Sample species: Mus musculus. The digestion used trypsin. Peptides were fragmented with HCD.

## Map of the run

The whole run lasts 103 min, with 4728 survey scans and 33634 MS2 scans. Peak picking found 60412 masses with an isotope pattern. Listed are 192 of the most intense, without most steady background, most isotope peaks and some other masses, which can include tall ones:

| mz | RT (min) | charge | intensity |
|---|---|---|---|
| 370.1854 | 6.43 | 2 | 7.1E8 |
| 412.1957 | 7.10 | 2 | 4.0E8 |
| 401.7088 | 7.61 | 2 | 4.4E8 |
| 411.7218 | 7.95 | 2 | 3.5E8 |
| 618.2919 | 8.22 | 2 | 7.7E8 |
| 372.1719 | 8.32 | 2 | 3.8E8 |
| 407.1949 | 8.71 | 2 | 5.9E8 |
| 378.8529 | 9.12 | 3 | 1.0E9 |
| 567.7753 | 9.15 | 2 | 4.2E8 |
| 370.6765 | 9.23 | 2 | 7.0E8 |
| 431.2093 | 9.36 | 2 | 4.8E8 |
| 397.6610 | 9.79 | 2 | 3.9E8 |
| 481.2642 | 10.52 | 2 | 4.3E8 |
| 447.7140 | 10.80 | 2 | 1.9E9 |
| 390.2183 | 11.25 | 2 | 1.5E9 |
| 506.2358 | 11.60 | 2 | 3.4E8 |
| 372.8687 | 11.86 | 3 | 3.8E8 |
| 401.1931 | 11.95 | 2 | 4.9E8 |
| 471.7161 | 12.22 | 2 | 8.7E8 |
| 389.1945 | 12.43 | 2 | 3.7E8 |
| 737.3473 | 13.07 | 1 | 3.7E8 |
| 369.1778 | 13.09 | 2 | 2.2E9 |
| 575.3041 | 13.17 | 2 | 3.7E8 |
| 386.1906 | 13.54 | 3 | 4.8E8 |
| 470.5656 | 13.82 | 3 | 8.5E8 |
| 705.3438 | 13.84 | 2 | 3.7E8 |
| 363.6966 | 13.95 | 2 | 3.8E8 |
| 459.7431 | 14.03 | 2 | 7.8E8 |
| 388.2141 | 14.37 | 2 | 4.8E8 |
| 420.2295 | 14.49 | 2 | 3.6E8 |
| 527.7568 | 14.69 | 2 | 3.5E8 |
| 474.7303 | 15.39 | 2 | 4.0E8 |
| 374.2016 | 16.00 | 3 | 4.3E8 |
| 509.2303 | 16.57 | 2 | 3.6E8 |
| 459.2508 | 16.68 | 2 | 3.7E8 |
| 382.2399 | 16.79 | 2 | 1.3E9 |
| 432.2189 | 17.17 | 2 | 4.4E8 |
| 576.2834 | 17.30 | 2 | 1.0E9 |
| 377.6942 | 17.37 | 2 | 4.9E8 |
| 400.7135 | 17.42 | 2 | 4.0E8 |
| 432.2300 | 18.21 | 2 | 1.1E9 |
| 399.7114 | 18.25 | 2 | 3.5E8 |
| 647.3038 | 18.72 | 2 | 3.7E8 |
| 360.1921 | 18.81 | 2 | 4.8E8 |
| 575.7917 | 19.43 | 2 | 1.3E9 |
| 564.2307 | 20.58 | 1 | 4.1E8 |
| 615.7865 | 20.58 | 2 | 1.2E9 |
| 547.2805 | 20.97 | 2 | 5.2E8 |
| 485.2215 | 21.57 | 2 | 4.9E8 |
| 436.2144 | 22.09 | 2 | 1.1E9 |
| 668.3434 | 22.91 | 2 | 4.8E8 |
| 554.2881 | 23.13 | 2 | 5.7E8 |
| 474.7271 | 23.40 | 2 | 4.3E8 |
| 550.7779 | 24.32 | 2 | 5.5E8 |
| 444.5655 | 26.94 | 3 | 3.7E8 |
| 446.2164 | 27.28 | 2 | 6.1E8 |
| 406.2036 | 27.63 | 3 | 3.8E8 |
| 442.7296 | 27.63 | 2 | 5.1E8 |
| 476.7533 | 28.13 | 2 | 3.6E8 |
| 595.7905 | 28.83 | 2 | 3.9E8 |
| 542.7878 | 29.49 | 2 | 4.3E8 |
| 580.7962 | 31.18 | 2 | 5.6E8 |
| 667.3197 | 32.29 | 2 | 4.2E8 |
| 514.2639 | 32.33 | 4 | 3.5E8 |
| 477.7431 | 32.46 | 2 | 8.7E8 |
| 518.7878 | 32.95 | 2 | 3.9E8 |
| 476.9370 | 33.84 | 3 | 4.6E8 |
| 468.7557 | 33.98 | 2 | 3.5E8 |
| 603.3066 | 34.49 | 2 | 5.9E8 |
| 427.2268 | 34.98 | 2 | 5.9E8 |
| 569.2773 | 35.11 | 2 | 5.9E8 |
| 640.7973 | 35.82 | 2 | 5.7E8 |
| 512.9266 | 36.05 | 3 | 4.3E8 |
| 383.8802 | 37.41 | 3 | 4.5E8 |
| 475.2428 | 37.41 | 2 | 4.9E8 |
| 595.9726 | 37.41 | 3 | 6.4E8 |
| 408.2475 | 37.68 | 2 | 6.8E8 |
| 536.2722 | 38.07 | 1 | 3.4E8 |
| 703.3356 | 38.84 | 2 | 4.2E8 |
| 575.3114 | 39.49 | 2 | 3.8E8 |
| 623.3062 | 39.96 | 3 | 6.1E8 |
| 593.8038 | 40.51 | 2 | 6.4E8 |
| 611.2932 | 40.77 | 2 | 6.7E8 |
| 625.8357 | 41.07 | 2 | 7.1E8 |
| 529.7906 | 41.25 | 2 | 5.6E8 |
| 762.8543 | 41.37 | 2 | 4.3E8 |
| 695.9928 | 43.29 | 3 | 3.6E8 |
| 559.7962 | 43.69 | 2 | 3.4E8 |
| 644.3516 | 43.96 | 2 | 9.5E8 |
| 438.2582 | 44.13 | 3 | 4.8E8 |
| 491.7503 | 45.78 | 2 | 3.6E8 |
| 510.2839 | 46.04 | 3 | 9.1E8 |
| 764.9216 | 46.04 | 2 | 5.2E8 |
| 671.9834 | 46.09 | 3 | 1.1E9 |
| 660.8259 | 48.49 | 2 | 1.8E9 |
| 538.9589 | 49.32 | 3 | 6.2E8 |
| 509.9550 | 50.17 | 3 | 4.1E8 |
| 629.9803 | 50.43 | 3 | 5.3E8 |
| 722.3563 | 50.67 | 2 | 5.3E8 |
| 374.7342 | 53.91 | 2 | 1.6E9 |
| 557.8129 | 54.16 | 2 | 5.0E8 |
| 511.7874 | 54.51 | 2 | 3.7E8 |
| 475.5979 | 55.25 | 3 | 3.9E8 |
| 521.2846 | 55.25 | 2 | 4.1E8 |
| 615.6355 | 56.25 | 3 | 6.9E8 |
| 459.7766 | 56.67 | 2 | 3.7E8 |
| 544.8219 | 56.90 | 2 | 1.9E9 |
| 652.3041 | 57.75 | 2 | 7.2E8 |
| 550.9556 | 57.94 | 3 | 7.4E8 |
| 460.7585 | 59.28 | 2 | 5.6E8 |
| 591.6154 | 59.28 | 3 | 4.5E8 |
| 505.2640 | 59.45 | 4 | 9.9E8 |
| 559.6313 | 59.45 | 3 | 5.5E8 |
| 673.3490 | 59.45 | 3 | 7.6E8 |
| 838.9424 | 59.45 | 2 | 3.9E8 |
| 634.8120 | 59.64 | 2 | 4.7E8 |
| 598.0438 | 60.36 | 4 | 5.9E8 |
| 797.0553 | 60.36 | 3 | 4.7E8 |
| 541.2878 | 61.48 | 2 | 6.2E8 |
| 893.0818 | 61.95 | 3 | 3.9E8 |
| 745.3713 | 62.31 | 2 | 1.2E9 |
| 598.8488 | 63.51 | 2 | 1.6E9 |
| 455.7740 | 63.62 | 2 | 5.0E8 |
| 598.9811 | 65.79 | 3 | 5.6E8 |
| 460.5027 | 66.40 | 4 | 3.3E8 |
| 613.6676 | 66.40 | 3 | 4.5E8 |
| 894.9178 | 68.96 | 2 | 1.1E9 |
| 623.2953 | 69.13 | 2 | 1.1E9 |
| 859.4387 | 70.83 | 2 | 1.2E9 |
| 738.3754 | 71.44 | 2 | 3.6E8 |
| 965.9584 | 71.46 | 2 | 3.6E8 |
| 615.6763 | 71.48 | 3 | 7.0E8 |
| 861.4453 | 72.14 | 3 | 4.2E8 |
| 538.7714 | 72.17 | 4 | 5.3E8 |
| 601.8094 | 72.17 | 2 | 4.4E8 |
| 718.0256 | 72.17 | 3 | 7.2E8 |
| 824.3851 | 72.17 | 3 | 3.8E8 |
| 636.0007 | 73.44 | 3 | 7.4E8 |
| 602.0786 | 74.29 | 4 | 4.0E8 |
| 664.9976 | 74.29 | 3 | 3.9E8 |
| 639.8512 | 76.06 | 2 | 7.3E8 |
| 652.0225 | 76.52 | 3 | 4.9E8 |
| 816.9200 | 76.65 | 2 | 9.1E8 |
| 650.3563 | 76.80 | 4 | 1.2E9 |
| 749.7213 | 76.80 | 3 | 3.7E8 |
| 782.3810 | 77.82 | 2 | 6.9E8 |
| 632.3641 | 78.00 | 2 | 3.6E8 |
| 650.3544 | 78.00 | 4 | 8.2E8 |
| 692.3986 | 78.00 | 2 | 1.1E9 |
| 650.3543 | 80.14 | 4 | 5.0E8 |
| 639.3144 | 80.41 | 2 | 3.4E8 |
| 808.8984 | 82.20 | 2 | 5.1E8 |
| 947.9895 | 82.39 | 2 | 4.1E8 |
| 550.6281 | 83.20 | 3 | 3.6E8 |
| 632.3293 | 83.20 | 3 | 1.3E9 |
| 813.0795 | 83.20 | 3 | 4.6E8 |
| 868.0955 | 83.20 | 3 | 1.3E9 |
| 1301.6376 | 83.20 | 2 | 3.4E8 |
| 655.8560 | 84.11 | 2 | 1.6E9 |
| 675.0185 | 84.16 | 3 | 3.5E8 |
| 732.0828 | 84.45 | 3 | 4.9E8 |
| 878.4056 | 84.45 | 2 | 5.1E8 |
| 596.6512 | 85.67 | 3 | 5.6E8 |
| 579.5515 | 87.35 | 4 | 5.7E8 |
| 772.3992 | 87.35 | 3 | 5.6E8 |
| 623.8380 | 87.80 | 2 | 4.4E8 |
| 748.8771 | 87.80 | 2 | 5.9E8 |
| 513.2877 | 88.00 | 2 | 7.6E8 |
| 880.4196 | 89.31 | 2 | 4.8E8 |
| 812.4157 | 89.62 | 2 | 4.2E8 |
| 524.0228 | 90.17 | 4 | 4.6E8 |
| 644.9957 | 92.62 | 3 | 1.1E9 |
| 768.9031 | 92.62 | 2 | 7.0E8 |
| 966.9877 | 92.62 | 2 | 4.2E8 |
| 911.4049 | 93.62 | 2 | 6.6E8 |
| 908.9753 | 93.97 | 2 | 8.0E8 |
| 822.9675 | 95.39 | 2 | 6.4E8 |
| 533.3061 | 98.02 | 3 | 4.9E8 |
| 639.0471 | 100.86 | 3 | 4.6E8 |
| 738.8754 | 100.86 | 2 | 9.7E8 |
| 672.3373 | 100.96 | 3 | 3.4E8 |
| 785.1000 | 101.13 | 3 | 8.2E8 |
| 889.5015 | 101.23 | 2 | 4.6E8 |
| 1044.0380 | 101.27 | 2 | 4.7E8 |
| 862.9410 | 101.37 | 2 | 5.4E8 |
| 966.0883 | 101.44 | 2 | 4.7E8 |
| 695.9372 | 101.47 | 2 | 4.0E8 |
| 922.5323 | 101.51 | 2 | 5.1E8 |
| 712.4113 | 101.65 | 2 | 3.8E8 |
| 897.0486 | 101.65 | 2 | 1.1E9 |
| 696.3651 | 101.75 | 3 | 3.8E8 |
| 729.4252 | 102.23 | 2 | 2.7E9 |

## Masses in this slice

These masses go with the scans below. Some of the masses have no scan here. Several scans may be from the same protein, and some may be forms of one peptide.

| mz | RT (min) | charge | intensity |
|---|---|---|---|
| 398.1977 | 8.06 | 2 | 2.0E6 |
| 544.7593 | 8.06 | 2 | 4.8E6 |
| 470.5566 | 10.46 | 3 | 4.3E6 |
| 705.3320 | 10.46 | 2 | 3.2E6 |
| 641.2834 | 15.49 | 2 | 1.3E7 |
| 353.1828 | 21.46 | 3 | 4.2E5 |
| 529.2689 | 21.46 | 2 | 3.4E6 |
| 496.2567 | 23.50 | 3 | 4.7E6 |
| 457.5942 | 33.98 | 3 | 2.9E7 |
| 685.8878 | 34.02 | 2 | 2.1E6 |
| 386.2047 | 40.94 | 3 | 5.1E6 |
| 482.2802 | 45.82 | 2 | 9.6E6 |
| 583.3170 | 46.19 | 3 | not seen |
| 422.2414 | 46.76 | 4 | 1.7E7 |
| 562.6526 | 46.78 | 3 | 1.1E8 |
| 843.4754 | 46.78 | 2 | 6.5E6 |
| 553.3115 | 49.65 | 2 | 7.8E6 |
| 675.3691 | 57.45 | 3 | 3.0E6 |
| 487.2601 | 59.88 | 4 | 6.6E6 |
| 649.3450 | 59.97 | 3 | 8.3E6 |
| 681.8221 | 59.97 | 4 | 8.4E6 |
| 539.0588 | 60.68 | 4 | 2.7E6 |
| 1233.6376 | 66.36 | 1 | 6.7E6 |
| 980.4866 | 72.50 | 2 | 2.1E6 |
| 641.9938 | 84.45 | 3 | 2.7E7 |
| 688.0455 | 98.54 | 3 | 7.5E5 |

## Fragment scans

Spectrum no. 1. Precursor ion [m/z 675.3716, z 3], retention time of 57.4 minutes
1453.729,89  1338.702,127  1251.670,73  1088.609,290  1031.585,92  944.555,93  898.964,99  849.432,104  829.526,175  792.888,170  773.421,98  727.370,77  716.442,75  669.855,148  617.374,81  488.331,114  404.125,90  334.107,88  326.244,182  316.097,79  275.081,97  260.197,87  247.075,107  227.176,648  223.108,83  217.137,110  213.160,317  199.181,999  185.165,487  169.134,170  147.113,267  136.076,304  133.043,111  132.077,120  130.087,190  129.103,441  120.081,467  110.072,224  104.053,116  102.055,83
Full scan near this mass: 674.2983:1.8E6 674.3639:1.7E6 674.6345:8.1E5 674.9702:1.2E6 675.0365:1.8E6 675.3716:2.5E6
Peak assignments:
ion	m/z
imm. E	102.06
imm. M	104.05
y1-H2O	129.10
y1-NH3	130.09
imm. Y	136.08
y1	147.11
internal IV-CO	185.17
a2	199.18
internal IV	213.16
b2	227.18
internal MD	247.08
internal MDS-H2O	316.10
b3	326.24
internal MDS	334.11
y4	488.33
y5	617.37
y12²⁺	669.86
y6	716.44
y13²⁺	727.37
y14²⁺	792.89
y7	829.53
y15²⁺	849.43
y16²⁺	898.96
y8	944.56
y9	1031.59
y10	1088.61
y11	1251.67
y12	1338.70
y13	1453.73
Possible sequences:
* IIVIMDSYGSDLVERGKK via the M+1 peak: confident
From: Long-chain-fatty-acid--CoA ligase 1 (Acsl1, P41216)

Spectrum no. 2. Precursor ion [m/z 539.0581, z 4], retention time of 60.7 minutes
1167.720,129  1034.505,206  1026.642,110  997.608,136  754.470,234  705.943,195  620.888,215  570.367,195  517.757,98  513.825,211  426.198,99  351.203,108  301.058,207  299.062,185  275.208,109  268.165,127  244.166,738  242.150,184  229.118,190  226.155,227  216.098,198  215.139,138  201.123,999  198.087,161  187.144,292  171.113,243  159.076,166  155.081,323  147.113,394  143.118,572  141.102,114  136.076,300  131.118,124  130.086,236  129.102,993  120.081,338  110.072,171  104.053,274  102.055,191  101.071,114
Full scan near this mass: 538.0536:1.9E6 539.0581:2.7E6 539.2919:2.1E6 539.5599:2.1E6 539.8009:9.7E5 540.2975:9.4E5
Peak assignments:
ion	m/z
imm. Q	101.07
imm. M	104.05
y1-H2O	129.10
y1-NH3	130.09
y1	147.11
a2	201.12
y2-H2O	226.16
b2	229.12
y2	244.17
internal PGL	268.17
b4-H2O	426.20
y9²⁺	513.83
y10²⁺	570.37
y11²⁺	620.89
y13²⁺	705.94
y14²⁺	754.47
y9	1026.64
Possible sequences:
* DLNTMAPGLTIQAVRVTKPK: probable
From: Erlin-1 (Erlin1, Q91X78)

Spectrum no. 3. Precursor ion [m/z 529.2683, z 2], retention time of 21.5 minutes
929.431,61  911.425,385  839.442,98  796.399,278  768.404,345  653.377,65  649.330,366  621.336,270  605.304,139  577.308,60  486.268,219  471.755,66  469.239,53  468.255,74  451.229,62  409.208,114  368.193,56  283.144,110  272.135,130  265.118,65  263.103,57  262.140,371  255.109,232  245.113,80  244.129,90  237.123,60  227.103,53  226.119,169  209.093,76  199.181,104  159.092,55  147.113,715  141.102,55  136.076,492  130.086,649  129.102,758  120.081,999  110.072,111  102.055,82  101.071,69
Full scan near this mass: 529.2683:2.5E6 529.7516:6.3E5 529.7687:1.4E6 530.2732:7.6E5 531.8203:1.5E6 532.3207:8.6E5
Peak assignments:
ion	m/z
imm. F	120.08
y1-H2O	129.10
y1-NH3	130.09
imm. Y	136.08
y1	147.11
internal TY-CO	237.12
y2-H2O	244.13
y2-NH3	245.11
b2-NH3	255.11
y2	262.14
internal FD	263.10
internal TY	265.12
b2	272.14
b3-NH3	368.19
y3	409.21
b4-H2O	468.26
b4-NH3	469.24
y7²⁺	471.76
b4	486.27
a5	621.34
b5	649.33
a6	768.40
b6	796.40
b7	911.43
Possible sequences:
* DRITYFDK: confident
From: Dedicator of cytokinesis protein 7 (Dock7, Q8R1A4)

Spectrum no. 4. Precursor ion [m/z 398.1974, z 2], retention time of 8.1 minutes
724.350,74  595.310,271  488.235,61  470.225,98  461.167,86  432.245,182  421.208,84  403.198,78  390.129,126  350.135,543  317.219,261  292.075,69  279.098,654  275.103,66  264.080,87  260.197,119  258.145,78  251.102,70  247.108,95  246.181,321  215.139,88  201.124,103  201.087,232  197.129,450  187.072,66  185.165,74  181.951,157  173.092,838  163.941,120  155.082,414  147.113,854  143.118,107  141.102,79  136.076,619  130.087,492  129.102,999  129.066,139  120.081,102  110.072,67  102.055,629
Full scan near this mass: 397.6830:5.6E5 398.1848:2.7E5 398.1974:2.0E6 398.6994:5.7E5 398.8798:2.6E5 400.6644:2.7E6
Peak assignments:
ion	m/z
imm. E	102.06
y1-H2O	129.10
y1-NH3	130.09
imm. Y	136.08
y1	147.11
a2	173.09
internal DA	187.07
b2	201.09
y2	246.18
internal YD-CO	251.10
internal YD	279.10
y3	317.22
internal YDA	350.14
y4	432.25
b4-H2O	461.17
y5	595.31
y6	724.35
Possible sequences:
* AEYDAVK: confident
From: Nesprin-3 (Syne3, Q4FZC9)

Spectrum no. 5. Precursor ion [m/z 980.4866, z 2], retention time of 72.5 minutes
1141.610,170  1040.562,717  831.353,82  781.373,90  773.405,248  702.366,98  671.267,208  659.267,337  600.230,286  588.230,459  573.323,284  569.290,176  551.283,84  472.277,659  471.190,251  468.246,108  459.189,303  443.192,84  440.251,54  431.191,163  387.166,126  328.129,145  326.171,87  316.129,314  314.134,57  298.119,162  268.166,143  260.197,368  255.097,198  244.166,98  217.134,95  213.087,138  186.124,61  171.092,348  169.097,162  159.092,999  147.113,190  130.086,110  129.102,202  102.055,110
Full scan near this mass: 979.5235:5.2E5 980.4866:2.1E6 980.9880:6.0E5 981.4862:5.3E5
Peak assignments: no ion series assigned
Possible sequences: unassigned

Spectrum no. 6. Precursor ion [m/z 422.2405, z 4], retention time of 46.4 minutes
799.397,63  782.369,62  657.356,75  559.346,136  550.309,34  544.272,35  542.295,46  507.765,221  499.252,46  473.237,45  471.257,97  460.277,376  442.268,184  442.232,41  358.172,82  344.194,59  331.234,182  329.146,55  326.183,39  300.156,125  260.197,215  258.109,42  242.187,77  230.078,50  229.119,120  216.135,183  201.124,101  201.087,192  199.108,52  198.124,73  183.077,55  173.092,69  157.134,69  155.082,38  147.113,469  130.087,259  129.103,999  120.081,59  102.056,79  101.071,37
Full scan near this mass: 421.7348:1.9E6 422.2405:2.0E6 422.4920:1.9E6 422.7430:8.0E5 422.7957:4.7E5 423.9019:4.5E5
Peak assignments:
ion	m/z
imm. Q	101.07
imm. E	102.06
y1-H2O	129.10
y1-NH3	130.09
y1	147.11
internal EA-CO	173.09
internal EA-H2O	183.08
b2-H2O	198.12
b2-NH3	199.11
internal EA	201.09
internal DL-CO	201.12
b2	216.14
internal DL	229.12
internal ND	230.08
y2-H2O	242.19
internal QE	258.11
y2	260.20
internal VEA	300.16
b3-H2O	326.18
internal QEA	329.15
y3	331.23
b3	344.19
internal KND	358.17
internal QEAL	442.23
y4-H2O	442.27
y4	460.28
internal LKND	471.26
b4	473.24
b9-NH3²⁺	499.25
b9²⁺	507.77
b5	544.27
y5	559.35
b6	657.36
Possible sequences:
* SKQEALKNDLVEALK: confident
From: Isoform 2 of F-actin-capping protein subunit beta (Capzb, P47757-2) (or a close relative)

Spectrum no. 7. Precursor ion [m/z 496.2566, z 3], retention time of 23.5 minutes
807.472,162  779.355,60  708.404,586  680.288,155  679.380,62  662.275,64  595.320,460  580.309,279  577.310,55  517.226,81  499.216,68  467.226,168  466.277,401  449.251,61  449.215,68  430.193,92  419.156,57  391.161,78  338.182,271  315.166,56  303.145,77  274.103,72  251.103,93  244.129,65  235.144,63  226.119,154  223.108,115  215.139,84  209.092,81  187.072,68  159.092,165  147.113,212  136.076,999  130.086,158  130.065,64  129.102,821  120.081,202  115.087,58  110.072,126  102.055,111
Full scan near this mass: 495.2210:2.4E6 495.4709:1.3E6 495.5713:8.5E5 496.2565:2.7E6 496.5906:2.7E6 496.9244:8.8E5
Peak assignments:
ion	m/z
imm. E	102.06
y1-H2O	129.10
y1-NH3	130.09
imm. Y	136.08
y1	147.11
internal AD	187.07
internal SY-CO	223.11
b2-H2O	226.12
b2	244.13
internal SY	251.10
internal ADS	274.10
b3	315.17
b4	430.19
internal EYR	449.22
y3-NH3	449.25
y3	466.28
b5-H2O	499.22
b5	517.23
y4-H2O	577.31
y4	595.32
b6-H2O	662.28
b6	680.29
y5	708.40
b7	779.36
y6	807.47
Possible sequences:
* DKADSYVLEYRK: confident
From: E3 ubiquitin-protein ligase Trim36 (Trim36, Q80WG7)

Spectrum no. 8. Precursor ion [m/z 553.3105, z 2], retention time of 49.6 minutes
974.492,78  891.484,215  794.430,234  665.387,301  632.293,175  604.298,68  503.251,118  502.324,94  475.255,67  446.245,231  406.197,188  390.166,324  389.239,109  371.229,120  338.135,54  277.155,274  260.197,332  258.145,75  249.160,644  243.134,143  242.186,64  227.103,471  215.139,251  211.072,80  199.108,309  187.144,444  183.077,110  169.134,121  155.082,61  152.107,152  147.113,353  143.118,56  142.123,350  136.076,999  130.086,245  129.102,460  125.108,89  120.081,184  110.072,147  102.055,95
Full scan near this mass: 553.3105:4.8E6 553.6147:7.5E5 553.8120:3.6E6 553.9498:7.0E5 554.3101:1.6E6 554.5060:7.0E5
Peak assignments:
ion	m/z
imm. E	102.06
y1-H2O	129.10
y1-NH3	130.09
imm. Y	136.08
y1	147.11
a2	187.14
internal TP	199.11
b2	215.14
internal PE	227.10
y2-H2O	242.19
internal LE	243.13
internal YL-CO	249.16
y2	260.20
internal YL	277.16
y3-H2O	371.23
y3	389.24
internal PEY	390.17
internal EYL	406.20
y7²⁺	446.25
y4	502.32
internal PEYL	503.25
b5	604.30
internal PEYLE	632.29
y5	665.39
y6	794.43
y7	891.48
Possible sequences:
* LTPEYLELK: confident
From: Erlin-1 (Erlin1, Q91X78)

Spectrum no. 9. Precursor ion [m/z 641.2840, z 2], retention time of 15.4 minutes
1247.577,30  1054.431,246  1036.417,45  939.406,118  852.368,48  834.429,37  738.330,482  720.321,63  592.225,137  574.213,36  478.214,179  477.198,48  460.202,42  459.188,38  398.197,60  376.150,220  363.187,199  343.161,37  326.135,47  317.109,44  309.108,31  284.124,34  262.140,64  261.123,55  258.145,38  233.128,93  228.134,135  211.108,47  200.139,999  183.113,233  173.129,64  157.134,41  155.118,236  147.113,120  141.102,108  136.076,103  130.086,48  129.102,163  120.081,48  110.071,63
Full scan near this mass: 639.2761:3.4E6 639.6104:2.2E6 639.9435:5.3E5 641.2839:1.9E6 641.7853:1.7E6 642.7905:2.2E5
Peak assignments:
ion	m/z
y1-H2O	129.10
y1-NH3	130.09
imm. Y	136.08
y1	147.11
a2	200.14
b2-NH3	211.11
b2	228.13
internal PY-CO	233.13
internal PY	261.12
y2	262.14
internal DSN	317.11
b3-NH3	326.14
b3	343.16
y3	363.19
internal PYD	376.15
y4-H2O	460.20
internal PYDT	477.20
y4	478.21
internal PYDTD	592.23
y6-H2O	720.32
y6	738.33
y7	852.37
y8	939.41
y9-H2O	1036.42
y9	1054.43
Possible sequences:
* NIDSNPYDTDK: confident
From: Vesicle-fusing ATPase (Nsf, P46460)

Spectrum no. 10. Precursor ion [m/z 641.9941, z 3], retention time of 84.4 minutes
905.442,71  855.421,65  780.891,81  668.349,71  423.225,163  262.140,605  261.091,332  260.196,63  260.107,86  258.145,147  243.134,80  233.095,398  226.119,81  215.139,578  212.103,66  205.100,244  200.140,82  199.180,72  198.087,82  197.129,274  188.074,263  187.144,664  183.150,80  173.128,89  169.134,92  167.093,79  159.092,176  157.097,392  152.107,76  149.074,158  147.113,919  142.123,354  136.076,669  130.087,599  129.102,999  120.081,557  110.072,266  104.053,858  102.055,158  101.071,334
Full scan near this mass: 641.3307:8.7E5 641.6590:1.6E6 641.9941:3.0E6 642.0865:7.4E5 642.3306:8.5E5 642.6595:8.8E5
Peak assignments: no ion series assigned
Possible sequences: unknown

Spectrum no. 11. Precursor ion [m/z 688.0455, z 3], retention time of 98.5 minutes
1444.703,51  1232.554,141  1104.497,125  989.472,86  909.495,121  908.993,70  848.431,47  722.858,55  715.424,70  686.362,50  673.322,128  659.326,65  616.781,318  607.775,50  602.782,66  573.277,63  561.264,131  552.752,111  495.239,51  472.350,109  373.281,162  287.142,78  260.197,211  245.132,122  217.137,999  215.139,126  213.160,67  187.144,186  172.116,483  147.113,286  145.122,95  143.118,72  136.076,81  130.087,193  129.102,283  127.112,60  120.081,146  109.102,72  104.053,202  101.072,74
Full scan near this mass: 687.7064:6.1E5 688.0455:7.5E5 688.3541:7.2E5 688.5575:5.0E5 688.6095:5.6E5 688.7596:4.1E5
Peak assignments: no ion series assigned
Possible sequences: no reliable match

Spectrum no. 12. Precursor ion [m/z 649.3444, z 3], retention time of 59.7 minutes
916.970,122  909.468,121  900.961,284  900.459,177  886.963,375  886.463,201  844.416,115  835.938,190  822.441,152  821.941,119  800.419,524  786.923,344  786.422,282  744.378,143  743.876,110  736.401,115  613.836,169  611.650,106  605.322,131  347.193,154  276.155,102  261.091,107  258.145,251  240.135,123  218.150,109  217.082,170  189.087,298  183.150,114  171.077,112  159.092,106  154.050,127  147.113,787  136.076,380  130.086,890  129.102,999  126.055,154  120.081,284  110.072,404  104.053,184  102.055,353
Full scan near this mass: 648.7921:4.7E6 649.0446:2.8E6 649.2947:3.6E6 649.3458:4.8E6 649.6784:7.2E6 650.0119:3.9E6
Peak assignments:
ion	m/z
imm. E	102.06
imm. M	104.05
imm. F	120.08
y1-H2O	129.10
y1-NH3	130.09
y1	147.11
a2	183.15
y2-H2O	258.15
internal ME	261.09
y2	276.16
y3	347.19
b10-NH3²⁺	605.32
y15³⁺	611.65
b10²⁺	613.84
b13²⁺	800.42
b14²⁺	835.94
b15²⁺	900.46
b15²⁺ iso1	900.96
y15²⁺	916.97
Possible sequences:
* IPEAIRRNFELMEAEK: probable
From: Erlin-1 (Erlin1, Q91X78)

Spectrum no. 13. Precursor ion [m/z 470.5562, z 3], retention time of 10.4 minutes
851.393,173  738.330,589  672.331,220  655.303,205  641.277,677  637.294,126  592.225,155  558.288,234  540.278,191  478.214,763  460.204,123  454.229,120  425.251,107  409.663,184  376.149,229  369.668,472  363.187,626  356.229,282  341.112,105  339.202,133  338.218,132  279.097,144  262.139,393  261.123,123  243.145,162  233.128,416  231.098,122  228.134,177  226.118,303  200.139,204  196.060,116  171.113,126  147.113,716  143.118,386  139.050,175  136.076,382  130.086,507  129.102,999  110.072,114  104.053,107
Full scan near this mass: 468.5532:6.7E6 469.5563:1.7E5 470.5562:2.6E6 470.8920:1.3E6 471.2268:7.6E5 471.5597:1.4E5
Relative to scan 9, the neutral mass is about 128.09 Da heavier. Recurring here: that scan's y1, y2, y3, y4 and y6. Shifted by that mass: that scan's b2 to 356.23 (b3 here).
Peak assignments:
ion	m/z
y1-H2O	129.10
y1-NH3	130.09
imm. Y	136.08
y1	147.11
internal NI-CO	200.14
b2-NH3	226.12
internal NI	228.13
y4-NH3²⁺	231.10
internal PY-CO	233.13
b2	243.15
internal PY	261.12
y2	262.14
internal YD	279.10
b3-H2O	338.22
b3-NH3	339.20
b3	356.23
y3	363.19
y6²⁺	369.67
internal PYD	376.15
b4-NH3	454.23
y4-H2O	460.20
y4	478.21
b5-H2O	540.28
b5	558.29
internal PYDTD	592.23
y5	641.28
b6-NH3	655.30
b6	672.33
y6	738.33
Possible sequences:
* KNIDSNPYDTDK: confident
From: Vesicle-fusing ATPase (Nsf, P46460)

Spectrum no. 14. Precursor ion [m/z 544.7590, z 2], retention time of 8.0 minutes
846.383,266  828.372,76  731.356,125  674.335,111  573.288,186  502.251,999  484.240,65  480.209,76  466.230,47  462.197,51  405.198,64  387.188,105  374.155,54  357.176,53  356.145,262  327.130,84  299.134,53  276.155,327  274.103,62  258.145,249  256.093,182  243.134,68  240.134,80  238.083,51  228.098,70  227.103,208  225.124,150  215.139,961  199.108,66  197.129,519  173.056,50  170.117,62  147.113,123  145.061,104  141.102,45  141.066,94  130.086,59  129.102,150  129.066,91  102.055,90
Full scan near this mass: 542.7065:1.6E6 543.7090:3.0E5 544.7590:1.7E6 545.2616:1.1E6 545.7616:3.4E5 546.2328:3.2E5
Peak assignments:
ion	m/z
a1	102.06
y1-H2O	129.10
y1-NH3	130.09
internal N[Deamidated]G-CO	145.06
y1	147.11
internal N[Deamidated]G	173.06
internal PE-CO	199.11
a2	215.14
b2-H2O	225.12
internal PE	227.10
b2	243.13
internal N[Deamidated]GT-H2O	256.09
y2-H2O	258.15
internal N[Deamidated]GT	274.10
y2	276.16
internal PEE	356.15
y7-H2O²⁺	357.18
y3-H2O	387.19
y3	405.20
y4-H2O	484.24
y4	502.25
y5	573.29
y6	674.34
y7	731.36
y8-H2O	828.37
y8	846.38
Possible sequences:
* ELN[Deamidated]GTAPEEK: confident
From: Phospholipase A-2-activating protein (Plaa, P27612)

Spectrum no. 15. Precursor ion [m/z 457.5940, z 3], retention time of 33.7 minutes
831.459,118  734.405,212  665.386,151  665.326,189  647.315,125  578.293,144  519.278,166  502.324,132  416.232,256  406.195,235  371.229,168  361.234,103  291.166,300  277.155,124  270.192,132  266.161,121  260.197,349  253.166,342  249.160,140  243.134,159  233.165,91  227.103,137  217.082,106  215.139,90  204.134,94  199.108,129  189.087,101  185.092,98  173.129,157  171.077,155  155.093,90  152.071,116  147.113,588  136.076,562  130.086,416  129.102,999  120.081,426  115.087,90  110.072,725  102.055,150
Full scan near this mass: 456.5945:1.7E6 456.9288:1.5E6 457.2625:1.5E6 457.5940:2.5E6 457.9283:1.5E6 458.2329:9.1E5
Compared with scan 8, the neutral mass is about 265.15 Da heavier. The peaks in common include scan 8's y1, y2, y4 and y5.
Peak assignments:
ion	m/z
imm. E	102.06
imm. H	110.07
y1-H2O	129.10
y1-NH3	130.09
imm. Y	136.08
y1	147.11
y2	260.20
b2	266.16
b3-H2O	361.23
y3-H2O	371.23
internal EYL	406.20
y4	502.32
internal YLEL	519.28
y5	665.39
Possible sequences:
* HKLTPEYLELK: confident
From: Erlin-1 (Erlin1, Q91X78)

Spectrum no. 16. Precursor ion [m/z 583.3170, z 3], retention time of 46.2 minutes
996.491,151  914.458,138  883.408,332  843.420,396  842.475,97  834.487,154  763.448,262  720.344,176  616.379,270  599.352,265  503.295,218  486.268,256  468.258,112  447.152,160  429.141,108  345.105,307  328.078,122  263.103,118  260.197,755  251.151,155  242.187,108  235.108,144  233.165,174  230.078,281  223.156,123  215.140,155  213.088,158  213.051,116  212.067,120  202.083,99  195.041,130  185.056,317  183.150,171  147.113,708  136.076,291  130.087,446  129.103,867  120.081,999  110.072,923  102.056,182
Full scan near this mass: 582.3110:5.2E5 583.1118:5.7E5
Peak assignments:
ion	m/z
imm. E	102.06
imm. F	120.08
y1-H2O	129.10
y1-NH3	130.09
y1	147.11
b4-H2O	468.26
b4	486.27
y4	503.30
b5	599.35
y5	616.38
y6	763.45
y7	834.49
b7	843.42
b8	914.46
Possible sequences:
* RISEIEDAAFLAREK: confident
From: Erlin-1 (Erlin1, Q91X78)

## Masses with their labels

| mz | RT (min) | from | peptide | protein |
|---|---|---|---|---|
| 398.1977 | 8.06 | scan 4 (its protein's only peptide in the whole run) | AEYDAVK | Syne3 (rests on one peptide) |
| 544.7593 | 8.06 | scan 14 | ELN[Deamidated]GTAPEEK | Plaa |
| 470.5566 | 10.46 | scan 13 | KNIDSNPYDTDK | Nsf |
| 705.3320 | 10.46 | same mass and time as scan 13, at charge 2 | KNIDSNPYDTDK | Nsf |
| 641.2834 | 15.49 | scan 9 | NIDSNPYDTDK | Nsf |
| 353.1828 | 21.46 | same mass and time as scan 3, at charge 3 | DRITYFDK | Dock7 |
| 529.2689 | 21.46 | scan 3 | DRITYFDK | Dock7 |
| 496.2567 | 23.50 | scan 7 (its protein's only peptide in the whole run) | DKADSYVLEYRK | Trim36 (rests on one peptide) |
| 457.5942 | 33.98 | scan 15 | HKLTPEYLELK | Erlin1 |
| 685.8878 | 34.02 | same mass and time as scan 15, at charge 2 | HKLTPEYLELK | Erlin1 |
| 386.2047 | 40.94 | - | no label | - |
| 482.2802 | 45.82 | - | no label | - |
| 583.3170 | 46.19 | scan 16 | RISEIEDAAFLAREK | Erlin1 |
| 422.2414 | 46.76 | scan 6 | SKQEALKNDLVEALK | Capzb (or a close relative) |
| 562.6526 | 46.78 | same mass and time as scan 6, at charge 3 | SKQEALKNDLVEALK | Capzb (or a close relative) |
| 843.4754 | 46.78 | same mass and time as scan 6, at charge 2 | SKQEALKNDLVEALK | Capzb (or a close relative) |
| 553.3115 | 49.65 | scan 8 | LTPEYLELK | Erlin1 |
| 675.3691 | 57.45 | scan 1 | IIVIMDSYGSDLVERGKK via the M+1 peak | Acsl1 |
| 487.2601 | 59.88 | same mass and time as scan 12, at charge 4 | IPEAIRRNFELMEAEK | Erlin1 |
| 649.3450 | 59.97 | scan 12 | IPEAIRRNFELMEAEK | Erlin1 |
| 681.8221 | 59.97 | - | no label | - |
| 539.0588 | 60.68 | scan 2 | DLNTMAPGLTIQAVRVTKPK | Erlin1 |
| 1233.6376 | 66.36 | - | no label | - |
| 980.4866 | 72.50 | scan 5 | no label | - |
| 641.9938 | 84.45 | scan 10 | no label | - |
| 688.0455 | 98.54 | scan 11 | no label | - |

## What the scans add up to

- Scans 2, 8, 12, 15 and 16: 5 peptides of Erlin-1 (Erlin1, Q91X78). These scans cover residues 157-192, 243-257 and 276-286 of its 348 residues.
- Scans 9 and 13: 2 peptides of Vesicle-fusing ATPase (Nsf, P46460). These scans cover residues 105-116 of its 744 residues.